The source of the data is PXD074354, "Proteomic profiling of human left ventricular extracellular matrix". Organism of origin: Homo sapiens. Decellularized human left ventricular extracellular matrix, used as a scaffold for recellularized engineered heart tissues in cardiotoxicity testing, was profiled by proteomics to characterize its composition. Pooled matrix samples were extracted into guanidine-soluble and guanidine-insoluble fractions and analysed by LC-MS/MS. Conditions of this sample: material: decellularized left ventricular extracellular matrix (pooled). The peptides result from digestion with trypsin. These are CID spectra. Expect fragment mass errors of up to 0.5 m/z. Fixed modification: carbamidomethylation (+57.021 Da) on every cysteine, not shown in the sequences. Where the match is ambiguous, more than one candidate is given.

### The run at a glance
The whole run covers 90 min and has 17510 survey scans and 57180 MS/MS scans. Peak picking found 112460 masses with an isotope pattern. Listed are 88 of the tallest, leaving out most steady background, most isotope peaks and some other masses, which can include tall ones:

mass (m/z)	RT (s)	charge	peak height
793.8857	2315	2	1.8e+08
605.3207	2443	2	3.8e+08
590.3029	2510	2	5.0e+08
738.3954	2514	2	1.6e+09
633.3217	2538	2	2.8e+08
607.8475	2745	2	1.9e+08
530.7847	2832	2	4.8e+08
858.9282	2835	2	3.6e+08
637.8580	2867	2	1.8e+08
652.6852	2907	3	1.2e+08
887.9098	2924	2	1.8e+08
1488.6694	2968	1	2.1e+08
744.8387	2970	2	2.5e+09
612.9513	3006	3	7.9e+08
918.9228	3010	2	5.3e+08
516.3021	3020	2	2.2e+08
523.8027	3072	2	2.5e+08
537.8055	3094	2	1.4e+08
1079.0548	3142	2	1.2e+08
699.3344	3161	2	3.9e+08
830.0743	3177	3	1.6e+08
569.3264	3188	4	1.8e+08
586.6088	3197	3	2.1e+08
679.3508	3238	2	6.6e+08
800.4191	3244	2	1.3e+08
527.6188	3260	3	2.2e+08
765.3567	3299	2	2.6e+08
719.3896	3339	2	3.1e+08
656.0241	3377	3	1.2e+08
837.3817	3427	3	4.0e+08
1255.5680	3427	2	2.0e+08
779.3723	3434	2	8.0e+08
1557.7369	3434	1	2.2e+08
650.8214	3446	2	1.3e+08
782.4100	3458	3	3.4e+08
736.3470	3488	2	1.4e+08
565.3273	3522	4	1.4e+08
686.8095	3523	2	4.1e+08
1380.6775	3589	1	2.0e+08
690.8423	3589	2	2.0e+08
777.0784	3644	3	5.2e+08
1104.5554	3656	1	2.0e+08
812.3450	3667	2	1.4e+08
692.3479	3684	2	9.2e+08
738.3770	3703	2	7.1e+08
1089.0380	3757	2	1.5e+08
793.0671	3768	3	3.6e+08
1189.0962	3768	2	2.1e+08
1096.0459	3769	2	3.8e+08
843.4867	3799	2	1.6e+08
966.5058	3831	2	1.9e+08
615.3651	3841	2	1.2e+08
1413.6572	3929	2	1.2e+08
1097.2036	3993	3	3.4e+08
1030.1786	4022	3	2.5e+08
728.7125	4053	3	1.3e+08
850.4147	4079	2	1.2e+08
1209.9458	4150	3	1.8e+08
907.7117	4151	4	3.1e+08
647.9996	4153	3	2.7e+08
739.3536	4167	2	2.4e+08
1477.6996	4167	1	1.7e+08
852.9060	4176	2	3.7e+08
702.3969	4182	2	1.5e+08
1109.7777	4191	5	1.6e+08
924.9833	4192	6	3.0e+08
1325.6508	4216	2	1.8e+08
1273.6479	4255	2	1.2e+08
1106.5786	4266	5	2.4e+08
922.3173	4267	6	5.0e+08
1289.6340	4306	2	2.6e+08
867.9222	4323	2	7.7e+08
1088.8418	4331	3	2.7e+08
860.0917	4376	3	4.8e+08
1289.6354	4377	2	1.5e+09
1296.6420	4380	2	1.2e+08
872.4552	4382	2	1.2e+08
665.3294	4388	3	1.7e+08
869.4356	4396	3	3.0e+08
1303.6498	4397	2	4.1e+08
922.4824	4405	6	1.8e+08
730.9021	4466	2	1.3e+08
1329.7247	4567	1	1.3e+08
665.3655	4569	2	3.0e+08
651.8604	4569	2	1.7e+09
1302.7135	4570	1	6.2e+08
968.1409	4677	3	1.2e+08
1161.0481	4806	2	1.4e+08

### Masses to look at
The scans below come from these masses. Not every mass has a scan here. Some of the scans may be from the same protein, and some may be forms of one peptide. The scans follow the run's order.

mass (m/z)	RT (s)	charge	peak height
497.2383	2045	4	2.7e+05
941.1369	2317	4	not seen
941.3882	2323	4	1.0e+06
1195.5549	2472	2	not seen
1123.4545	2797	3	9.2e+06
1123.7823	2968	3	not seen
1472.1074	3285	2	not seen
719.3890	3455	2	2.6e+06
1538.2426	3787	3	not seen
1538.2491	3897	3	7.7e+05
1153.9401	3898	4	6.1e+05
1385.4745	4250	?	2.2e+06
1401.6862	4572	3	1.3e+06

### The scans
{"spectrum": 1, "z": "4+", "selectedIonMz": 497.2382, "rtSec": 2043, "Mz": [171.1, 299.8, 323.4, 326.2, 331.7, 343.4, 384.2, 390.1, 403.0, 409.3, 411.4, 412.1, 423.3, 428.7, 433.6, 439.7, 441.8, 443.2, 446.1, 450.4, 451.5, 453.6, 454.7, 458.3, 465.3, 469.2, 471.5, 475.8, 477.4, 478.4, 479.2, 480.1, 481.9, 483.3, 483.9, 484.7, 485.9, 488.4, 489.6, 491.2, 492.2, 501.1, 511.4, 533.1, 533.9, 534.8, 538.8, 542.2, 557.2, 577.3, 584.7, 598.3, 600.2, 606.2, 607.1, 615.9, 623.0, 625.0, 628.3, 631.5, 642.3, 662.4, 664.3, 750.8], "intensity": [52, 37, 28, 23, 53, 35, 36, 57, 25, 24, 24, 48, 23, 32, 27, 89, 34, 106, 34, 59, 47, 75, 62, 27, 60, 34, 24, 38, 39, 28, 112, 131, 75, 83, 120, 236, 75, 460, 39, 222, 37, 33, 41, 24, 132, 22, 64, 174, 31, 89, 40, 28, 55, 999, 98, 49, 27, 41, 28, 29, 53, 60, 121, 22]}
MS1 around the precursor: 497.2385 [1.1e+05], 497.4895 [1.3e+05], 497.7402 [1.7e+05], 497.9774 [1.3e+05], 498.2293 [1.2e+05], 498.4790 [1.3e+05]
Matched peaks:
628.3  y6
483.3  y9 2+ +VTH
533.9  y10 2+ +T
577.3  y16 3+
606.2  y17 3+ +S
171.1  b2 +GL
Proposed peptide: GLSDIAM(ox)DTTVTHATSHGR
Match probability: 0.99
Source protein: Basement membrane-specific heparan sulfate proteoglycan core protein (HSPG2, P98160)

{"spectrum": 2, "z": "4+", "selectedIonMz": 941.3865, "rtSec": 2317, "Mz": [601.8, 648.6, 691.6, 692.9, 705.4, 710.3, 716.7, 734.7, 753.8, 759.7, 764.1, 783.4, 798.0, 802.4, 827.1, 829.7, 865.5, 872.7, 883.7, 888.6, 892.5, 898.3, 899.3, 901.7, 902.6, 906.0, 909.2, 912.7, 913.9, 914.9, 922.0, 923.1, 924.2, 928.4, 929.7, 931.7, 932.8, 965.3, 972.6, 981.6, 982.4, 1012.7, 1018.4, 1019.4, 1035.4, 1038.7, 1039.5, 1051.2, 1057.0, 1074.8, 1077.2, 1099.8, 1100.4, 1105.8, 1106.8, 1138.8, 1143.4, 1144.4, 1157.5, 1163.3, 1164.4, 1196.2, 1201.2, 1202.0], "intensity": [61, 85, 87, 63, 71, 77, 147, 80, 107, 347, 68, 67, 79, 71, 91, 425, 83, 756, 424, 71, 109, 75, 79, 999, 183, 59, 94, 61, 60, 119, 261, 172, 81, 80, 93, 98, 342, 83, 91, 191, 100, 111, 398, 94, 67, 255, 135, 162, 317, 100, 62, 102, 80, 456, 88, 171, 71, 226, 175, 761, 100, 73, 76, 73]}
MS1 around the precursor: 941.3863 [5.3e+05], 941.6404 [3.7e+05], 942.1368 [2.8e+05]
Matched peaks:
705.4  y6
865.5  y7 +C
802.4  y13 2+
901.7  y15 2+ +PT
981.6  y16 2+ +C
1038.7  y17 2+ +N
716.7  y18 3+ +A
1138.8  y19 2+ +E
759.7  y19 3+
1196.2  y20 2+ +D
883.7  y22 3+ +RT
922.0  y23 3+ +D
1018.4  y25 3+ +CE
1105.8  y27 3+ +FD
1163.3  y29 3+ +GD
710.3  b6
Proposed peptide: CDGDFDCEDRTDEANCPTKRPEEVCGPTQFR isolated at M+1
Match probability: 0.70
Next best: CDGDFDCEDRTDEAN(deam)CPTKRPEEVCGPTQFR (0.15)
Source protein: Basement membrane-specific heparan sulfate proteoglycan core protein (HSPG2, P98160)

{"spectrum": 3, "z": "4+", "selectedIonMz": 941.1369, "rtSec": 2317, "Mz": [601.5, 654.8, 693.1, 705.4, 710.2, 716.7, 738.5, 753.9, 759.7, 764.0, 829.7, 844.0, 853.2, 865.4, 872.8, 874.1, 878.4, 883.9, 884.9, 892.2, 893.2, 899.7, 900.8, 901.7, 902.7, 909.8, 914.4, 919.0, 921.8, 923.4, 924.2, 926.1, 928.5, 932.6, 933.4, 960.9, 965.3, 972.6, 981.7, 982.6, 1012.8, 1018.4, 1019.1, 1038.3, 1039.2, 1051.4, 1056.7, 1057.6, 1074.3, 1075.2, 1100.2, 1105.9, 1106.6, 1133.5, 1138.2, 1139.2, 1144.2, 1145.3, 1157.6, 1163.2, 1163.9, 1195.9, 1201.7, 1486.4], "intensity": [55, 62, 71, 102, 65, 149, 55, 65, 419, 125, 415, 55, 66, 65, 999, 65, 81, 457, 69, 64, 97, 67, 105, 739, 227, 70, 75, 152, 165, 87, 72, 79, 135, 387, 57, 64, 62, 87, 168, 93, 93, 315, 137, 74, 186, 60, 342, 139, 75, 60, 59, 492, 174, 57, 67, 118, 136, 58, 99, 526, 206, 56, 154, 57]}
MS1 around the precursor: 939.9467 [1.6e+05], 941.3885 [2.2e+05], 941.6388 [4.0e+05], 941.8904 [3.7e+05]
Matched peaks:
705.4  y6
865.4  y7 +C
738.5  y12 2+
901.7  y15 2+ +PTK
981.7  y16 2+ +C
1074.3  y18 2+ +AN
716.7  y18 3+
759.7  y19 3+ +E
883.9  y22 3+ +RTD
921.8  y23 3+ +D
1018.4  y25 3+ +CE
1056.7  y26 3+ +D
1105.9  y27 3+ +F
1163.2  y29 3+ +GD
710.2  b6
1486.4  b12
900.8  b15 2+ +EAN
972.6  y16-H2O 2+ or b16-NH3 2+
1144.2  b19 2+ or y28 3+
Proposed peptide: CDGDFDCEDRTDEANCPTKRPEEVCGPTQFR
Match probability: 0.99
Source protein: Basement membrane-specific heparan sulfate proteoglycan core protein (HSPG2, P98160)

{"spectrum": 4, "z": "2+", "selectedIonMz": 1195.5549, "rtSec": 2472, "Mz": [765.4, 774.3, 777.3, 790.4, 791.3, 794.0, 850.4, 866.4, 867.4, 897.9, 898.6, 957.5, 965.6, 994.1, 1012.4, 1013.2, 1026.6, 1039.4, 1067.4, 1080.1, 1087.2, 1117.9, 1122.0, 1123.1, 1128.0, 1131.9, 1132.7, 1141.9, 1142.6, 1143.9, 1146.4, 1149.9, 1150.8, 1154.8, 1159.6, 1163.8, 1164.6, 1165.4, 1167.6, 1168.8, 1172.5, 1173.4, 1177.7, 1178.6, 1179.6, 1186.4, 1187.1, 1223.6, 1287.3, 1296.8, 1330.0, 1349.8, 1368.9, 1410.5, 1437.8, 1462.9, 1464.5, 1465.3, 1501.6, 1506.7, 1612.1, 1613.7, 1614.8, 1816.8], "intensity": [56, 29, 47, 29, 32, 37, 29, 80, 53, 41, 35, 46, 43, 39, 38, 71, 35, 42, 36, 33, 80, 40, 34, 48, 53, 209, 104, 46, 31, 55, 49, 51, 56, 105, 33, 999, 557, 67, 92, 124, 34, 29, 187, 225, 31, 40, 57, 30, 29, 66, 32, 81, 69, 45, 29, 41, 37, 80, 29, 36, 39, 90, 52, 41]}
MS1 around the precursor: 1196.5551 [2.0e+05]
Matched peaks:
765.4  y7
866.4  y8 +T
965.6  y9 +V
1167.6  y11 +TT
1613.7  y15
777.3  b8
1223.6  b12
1506.7  b15-H2O
867.4  y8 13C
1614.8  y15 13C
Proposed peptide: M(ox)ASVGLSDIAM(ox)DTTVTHATSHGR
Match probability: 0.90
Source protein: Basement membrane-specific heparan sulfate proteoglycan core protein (HSPG2, P98160)

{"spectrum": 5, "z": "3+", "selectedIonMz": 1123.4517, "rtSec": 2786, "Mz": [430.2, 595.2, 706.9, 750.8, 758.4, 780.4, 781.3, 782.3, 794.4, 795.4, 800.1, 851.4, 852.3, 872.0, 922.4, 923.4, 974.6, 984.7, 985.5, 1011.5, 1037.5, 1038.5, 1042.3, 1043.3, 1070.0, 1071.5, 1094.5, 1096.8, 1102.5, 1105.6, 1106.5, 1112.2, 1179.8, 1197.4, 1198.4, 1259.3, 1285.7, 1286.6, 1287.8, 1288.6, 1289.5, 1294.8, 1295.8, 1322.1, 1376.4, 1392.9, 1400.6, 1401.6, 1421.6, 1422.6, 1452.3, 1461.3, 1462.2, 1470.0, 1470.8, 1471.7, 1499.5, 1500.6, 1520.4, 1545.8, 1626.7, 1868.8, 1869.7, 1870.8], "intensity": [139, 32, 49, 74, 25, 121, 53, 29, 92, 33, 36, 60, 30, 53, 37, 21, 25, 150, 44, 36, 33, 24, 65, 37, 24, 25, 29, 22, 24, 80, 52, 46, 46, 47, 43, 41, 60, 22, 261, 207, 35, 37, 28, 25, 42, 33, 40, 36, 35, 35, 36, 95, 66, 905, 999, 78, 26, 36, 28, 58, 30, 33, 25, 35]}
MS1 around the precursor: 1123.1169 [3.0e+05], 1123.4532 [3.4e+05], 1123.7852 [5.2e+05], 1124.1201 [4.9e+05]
Matched peaks:
595.2  y4
780.4  y6 +GQ
922.4  y8 +AA
1037.5  y9 +D
1197.4  y10 +C
706.9  y12 2+ +SQ
1499.5  y13 +S
872.0  y16 2+ +GSV
1870.8  y17 +Q
984.7  y18 2+ +P
1287.8  y23 2+
1421.6  y26 2+ +GPI
1470.0  y27 2+ +P
430.2  b4
794.4  b8
1011.5  b10 +GC
1626.7  b15
1461.3  y27-H2O 2+
781.3  y6 13C
795.4  b8 13C
923.4  y8 13C
1038.5  y9 13C
1198.4  y10 13C
Proposed peptide: DSQVPGPIGCN(deam)CDPQGSVSSQCDAAGQCQCK
Match probability: 0.35
Next best: DSQVPGPIGCNCDPQ(deam)GSVSSQCDAAGQCQCK (0.20); DSQVPGPIGCNCDPQGSVSSQCDAAGQ(deam)CQCK (0.15); DSQVPGPIGCNCDPQGSVSSQ(deam)CDAAGQCQCK (0.15)
Source protein: Basement membrane-specific heparan sulfate proteoglycan core protein (HSPG2, P98160)

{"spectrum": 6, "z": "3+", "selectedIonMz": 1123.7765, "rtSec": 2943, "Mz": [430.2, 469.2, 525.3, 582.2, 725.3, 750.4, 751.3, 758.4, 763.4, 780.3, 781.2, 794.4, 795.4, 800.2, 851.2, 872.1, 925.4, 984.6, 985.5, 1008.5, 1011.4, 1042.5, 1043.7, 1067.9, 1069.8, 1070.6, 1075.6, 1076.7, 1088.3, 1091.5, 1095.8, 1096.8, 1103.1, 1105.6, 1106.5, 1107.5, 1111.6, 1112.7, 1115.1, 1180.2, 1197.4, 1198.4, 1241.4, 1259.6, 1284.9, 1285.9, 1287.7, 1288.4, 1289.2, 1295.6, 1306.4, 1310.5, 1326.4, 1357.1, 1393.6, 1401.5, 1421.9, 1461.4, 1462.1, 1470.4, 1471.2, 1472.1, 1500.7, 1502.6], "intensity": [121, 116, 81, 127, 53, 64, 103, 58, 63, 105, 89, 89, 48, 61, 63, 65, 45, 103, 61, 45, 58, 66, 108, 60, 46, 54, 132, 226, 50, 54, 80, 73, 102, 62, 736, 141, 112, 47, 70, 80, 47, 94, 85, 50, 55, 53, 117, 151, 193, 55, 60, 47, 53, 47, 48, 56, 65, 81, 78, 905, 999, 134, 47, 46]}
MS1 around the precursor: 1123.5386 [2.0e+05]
Matched peaks:
780.3  y6
1197.4  y10
1326.4  y11 +Q(deam)
1500.7  y13 +SS
1042.5  y19 2+
1288.4  y23 2+
1393.6  y25 2+ +PI
1470.4  y27 2+ +PG
430.2  b4
794.4  b8
1011.4  b10 +GC
1401.5  b13 +N(deam)CD
1295.6  b25 2+
763.4  y6-NH3
795.4  b8 13C
Proposed peptide: DSQVPGPIGCN(deam)CDPQGSVSSQ(deam)CDAAGQCQCK
Match probability: 0.50
Next best: DSQVPGPIGCNCDPQ(deam)GSVSSQ(deam)CDAAGQCQCK (0.20); DSQVPGPIGCN(deam)CDPQGSVSSQCDAAGQCQ(deam)CK (0.05); DSQVPGPIGCN(deam)CDPQGSVSSQCDAAGQ(deam)CQCK (0.05)
Source protein: Basement membrane-specific heparan sulfate proteoglycan core protein (HSPG2, P98160), if the peptide is right

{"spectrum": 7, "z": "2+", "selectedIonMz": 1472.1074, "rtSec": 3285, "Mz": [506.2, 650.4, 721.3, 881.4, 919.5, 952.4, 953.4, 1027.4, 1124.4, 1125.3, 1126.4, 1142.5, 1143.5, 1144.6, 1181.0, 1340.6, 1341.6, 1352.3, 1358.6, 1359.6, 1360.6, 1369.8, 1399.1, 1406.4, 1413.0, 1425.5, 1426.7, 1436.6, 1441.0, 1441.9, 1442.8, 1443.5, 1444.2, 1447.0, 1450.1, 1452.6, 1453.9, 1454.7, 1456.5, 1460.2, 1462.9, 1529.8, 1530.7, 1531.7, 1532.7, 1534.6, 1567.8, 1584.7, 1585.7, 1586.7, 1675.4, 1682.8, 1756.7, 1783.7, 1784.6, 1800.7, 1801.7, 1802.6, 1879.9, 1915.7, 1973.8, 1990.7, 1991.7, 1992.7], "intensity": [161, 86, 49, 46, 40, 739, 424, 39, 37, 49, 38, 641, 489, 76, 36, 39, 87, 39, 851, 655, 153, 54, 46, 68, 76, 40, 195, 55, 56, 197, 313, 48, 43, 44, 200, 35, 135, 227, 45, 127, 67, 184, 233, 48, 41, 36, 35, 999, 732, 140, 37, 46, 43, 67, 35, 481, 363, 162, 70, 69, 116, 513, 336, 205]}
Matched peaks:
650.4  y6
721.3  y7 +A
881.4  y8 +C
952.4  y9 +A
1584.7  y15
1800.7  y17 +TD
1915.7  y18 +D
506.2  b4
1027.4  b8
1142.5  b9 +D
1358.6  b11 +TD
1990.7  b17
1567.8  y15-NH3
1682.8  y16-NH3
1783.7  y17-NH3
1124.4  b9-H2O
1125.3  b9-NH3
1340.6  b11-H2O
1341.6  b11-NH3
1973.8  b17-NH3
953.4  y9 13C
1126.4  b9-NH3 13C
1143.5  b9 13C
1359.6  b11 13C
1585.7  y15 13C
1784.6  y17-NH3 13C
1801.7  y17 13C
1991.7  b17 13C
Proposed peptide: RFSDTCFLDTDGQATCDACAPGYTGR isolated at M+1
Match probability: 0.90
Source protein: Basement membrane-specific heparan sulfate proteoglycan core protein (HSPG2, P98160)

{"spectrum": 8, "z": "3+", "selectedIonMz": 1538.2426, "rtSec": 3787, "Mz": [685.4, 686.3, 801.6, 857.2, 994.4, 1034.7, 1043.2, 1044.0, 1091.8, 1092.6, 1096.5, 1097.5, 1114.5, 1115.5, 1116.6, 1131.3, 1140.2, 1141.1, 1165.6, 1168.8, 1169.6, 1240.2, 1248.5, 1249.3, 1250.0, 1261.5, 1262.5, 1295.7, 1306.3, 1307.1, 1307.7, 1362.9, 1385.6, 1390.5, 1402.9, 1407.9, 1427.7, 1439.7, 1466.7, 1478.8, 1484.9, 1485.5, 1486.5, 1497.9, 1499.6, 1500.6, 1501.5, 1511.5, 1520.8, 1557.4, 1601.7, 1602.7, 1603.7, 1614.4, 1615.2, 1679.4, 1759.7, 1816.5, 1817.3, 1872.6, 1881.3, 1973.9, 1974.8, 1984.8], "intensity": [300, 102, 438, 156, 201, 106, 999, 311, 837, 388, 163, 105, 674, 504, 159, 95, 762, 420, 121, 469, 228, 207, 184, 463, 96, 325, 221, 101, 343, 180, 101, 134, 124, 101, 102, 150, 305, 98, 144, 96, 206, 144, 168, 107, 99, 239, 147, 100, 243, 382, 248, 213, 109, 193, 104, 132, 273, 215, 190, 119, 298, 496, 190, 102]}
Matched peaks:
685.4  y6
1114.5  y10
1261.5  y11 +F
1390.5  y12 +E
1602.7  y14 +PN(deam)
1140.2  y20 2+
1168.8  y21 2+ +G
1249.3  y22 2+ +C
1306.3  y23 2+ +D
1427.7  y25 2+ +EL
1485.5  y26 2+ +D
1679.4  y30 2+
1881.3  y33 2+ +EDC
1973.9  y35 2+ +GQ
1385.6  b11
1500.6  b12 +D
1240.2  y22-H2O 2+
1096.5  b9 or y10-H2O
1557.4  y28 2+ or b13
686.3  y6 13C
1115.5  y10 13C
1262.5  y11 13C
1501.5  b12 13C
1603.7  y14 13C
Proposed peptide: DYLCDGQEDCEDGSDELDCGPPPPCEPN(deam)EFPCGN(deam)GHCALK
Match probability: 0.70
Source protein: Basement membrane-specific heparan sulfate proteoglycan core protein (HSPG2, P98160), if the peptide is right

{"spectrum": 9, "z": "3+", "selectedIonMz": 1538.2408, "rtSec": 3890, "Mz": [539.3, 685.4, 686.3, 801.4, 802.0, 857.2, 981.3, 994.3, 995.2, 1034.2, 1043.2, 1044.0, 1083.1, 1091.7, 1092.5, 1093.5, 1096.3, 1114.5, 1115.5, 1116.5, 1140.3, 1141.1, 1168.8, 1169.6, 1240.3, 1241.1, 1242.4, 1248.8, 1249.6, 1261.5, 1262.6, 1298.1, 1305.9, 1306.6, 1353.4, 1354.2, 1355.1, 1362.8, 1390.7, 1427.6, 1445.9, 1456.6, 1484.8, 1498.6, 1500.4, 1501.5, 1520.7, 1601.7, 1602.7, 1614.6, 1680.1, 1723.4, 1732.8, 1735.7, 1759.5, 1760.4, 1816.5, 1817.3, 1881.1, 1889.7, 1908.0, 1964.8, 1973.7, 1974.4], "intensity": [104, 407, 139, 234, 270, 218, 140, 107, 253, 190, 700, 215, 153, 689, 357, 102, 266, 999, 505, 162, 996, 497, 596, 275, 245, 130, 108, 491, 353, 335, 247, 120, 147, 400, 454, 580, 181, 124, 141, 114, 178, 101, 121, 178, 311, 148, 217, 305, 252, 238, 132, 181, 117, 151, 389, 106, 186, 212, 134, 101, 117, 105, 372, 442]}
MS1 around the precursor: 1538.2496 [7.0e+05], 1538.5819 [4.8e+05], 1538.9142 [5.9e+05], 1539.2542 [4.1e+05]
Matched peaks:
685.4  y6
1114.5  y10
1261.5  y11 +F
1390.7  y12 +E
1602.7  y14 +PN(deam)
802.0  y14 2+
995.2  y17 2+ +PCE
1140.3  y20 2+ +PPP
1168.8  y21 2+ +G
1306.6  y23 2+ +DC
1427.6  y25 2+ +EL
1614.6  y29 2+
1816.5  y32 2+ +DCE
1881.1  y33 2+ +E
1973.7  y35 2+ +GQ
1445.9  y38 3+ +LCD
981.3  b8
1096.3  b9 +D
1248.8  y22 2+ or y33-H2O 3+
1500.4  b12 or y39 3+
1759.5  y31 2+ or b15
1964.8  b34 2+ or y35-H2O 2+
686.3  y6 13C
1115.5  y10 13C
1262.6  y11 13C
Proposed peptide: DYLCDGQEDCEDGSDELDCGPPPPCEPN(deam)EFPCGN(deam)GHCALK
Match probability: 0.65
Source protein: Basement membrane-specific heparan sulfate proteoglycan core protein (HSPG2, P98160), if the peptide is right

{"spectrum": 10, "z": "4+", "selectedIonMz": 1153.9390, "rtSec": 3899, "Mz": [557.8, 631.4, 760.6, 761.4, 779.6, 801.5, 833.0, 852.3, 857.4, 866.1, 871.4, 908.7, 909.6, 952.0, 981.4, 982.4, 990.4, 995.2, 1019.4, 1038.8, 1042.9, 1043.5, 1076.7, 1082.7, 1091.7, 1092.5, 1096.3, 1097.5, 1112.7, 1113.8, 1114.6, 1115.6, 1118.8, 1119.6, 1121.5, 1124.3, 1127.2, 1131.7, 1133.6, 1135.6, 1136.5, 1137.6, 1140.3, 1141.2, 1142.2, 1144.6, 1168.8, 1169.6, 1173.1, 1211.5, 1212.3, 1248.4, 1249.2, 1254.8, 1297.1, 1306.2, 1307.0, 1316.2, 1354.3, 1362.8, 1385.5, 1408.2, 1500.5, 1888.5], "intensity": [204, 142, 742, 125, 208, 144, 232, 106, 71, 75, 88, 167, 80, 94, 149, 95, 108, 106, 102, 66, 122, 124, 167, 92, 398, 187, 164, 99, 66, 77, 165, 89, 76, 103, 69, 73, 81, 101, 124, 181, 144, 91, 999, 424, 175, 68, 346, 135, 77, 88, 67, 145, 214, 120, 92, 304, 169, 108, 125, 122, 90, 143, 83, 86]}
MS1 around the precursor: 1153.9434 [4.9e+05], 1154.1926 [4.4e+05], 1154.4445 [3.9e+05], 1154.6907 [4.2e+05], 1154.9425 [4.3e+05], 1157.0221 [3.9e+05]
Matched peaks:
857.4  y8
1114.6  y10 +PC
557.8  y10 2+
631.4  y11 2+ +F
801.5  y14 2+ +PNE
866.1  y15 2+ +E
1042.9  y18 2+ +PPC
1091.7  y19 2+ +P
1140.3  y20 2+ +P
760.6  y20 3+
1168.8  y21 2+ +G
833.0  y22 3+ +C
1306.2  y23 2+ +D
1362.8  y24 2+ +L
952.0  y25 3+ +E
990.4  y26 3+ +D
1019.4  y27 3+ +S
1076.7  y29 3+ +DG
1119.6  y30 3+ +E
1173.1  y31 3+ +C
1211.5  y32 3+ +D
1316.2  y35 3+ +GQE
852.3  b7
981.4  b8 +E
1096.3  b9 +D
1385.5  b11 +CE
1500.5  b12 +D
1888.5  b16
779.6  y21 3+ or b13 2+
1248.4  y22 2+ or y33-H2O 3+
1297.1  y34 3+ or y23-H2O 2+
982.4  b8 13C
1097.5  b9 13C
1115.6  y10 13C
Proposed peptide: DYLCDGQEDCEDGSDELDCGPPPPCEPNEFPCGN(deam)GHCALK isolated at M+1
Match probability: 0.85
Source protein: Basement membrane-specific heparan sulfate proteoglycan core protein (HSPG2, P98160)

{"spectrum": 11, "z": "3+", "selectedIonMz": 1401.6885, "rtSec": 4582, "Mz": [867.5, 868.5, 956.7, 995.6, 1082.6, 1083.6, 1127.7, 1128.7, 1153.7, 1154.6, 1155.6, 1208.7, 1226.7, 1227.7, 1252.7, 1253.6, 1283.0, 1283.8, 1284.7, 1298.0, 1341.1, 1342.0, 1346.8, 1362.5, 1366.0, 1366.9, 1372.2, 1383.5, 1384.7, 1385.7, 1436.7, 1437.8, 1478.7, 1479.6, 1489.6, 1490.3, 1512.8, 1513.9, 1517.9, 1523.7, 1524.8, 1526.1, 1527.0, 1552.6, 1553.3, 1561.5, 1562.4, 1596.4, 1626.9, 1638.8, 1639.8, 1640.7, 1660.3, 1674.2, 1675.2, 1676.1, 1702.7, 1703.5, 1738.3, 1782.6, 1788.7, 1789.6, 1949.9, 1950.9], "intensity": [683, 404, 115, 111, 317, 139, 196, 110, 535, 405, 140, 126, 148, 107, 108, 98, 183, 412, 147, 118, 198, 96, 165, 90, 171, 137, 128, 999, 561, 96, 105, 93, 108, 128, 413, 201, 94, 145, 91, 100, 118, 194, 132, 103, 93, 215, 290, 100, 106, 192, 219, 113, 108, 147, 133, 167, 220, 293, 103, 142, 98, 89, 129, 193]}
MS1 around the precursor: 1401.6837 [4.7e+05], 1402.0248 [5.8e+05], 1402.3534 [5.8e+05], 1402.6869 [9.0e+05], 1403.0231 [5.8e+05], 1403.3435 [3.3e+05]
Matched peaks:
867.5  y8
995.6  y9 +Q
1082.6  y10 +S
1153.7  y11 +A
1252.7  y12 +V
1512.8  y14 +M(ox)L
956.7  y18 2+
1127.7  y21 2+ +QIT
1341.1  y25 2+
1489.6  y28 2+ +PLS
1674.2  y32 2+
1702.7  y33 2+ +G
1738.3  y34 2+ +A
1788.7  y35 2+ +T
1226.7  b12
1436.7  b14 +PL
1523.7  b15 +S
1638.8  b16 +D
1949.9  b19 +PDV
1526.1  b29 2+
1208.7  b12-H2O
1561.5  y30 2+ or b30 2+
868.5  y8 13C
1083.6  y10 13C
1154.6  y11 13C
1227.7  b12 13C
1253.6  y12 13C
1437.8  b14 13C
1639.8  b16 13C
Proposed peptide: YTLSYTAGPQGSPLSDPDVQITGNN(deam)IM(ox)LVASQPALQGPER
Match probability: 0.20
Next best: YTLSYTAGPQGSPLSDPDVQITGNNIM(ox)LVASQPALQ(deam)GPER (0.20); YTLSYTAGPQGSPLSDPDVQITGN(deam)NIM(ox)LVASQPALQGPER (0.15); YTLSYTAGPQGSPLSDPDVQITGNNIM(ox)LVASQ(deam)PALQGPER (0.15)
Source protein: Basement membrane-specific heparan sulfate proteoglycan core protein (HSPG2, P98160), if the peptide is right

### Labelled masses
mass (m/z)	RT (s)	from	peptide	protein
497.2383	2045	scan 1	GLSDIAM(ox)DTTVTHATSHGR	HSPG2
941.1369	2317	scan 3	CDGDFDCEDRTDEANCPTKRPEEVCGPTQFR	HSPG2
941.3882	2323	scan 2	CDGDFDCEDRTDEANCPTKRPEEVCGPTQFR isolated at M+1 (uncertain)	HSPG2
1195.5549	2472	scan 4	M(ox)ASVGLSDIAM(ox)DTTVTHATSHGR	HSPG2
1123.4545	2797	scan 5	DSQVPGPIGCN(deam)CDPQGSVSSQCDAAGQCQCK (site uncertain)	HSPG2
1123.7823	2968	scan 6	DSQVPGPIGCN(deam)CDPQGSVSSQ(deam)CDAAGQCQCK (uncertain)	HSPG2, if the peptide is right
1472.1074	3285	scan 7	RFSDTCFLDTDGQATCDACAPGYTGR isolated at M+1	HSPG2
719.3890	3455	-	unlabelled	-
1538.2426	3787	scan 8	DYLCDGQEDCEDGSDELDCGPPPPCEPN(deam)EFPCGN(deam)GHCALK (uncertain)	HSPG2, if the peptide is right
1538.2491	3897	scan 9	DYLCDGQEDCEDGSDELDCGPPPPCEPN(deam)EFPCGN(deam)GHCALK (uncertain)	HSPG2, if the peptide is right
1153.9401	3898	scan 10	DYLCDGQEDCEDGSDELDCGPPPPCEPNEFPCGN(deam)GHCALK isolated at M+1	HSPG2
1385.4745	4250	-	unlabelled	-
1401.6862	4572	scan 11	YTLSYTAGPQGSPLSDPDVQITGNN(deam)IM(ox)LVASQPALQGPER (only a guess)	HSPG2, if the peptide is right

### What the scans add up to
- Scans 1, 2, 3, 4, 5, 7 and 10: 6 peptides of Basement membrane-specific heparan sulfate proteoglycan core protein (HSPG2, P98160). These scans cover residues 301-340, 344-374, 702-724, 824-849 and 1266-1296 of its 4391 residues. Scans 6, 8, 9 and 11 may belong here too.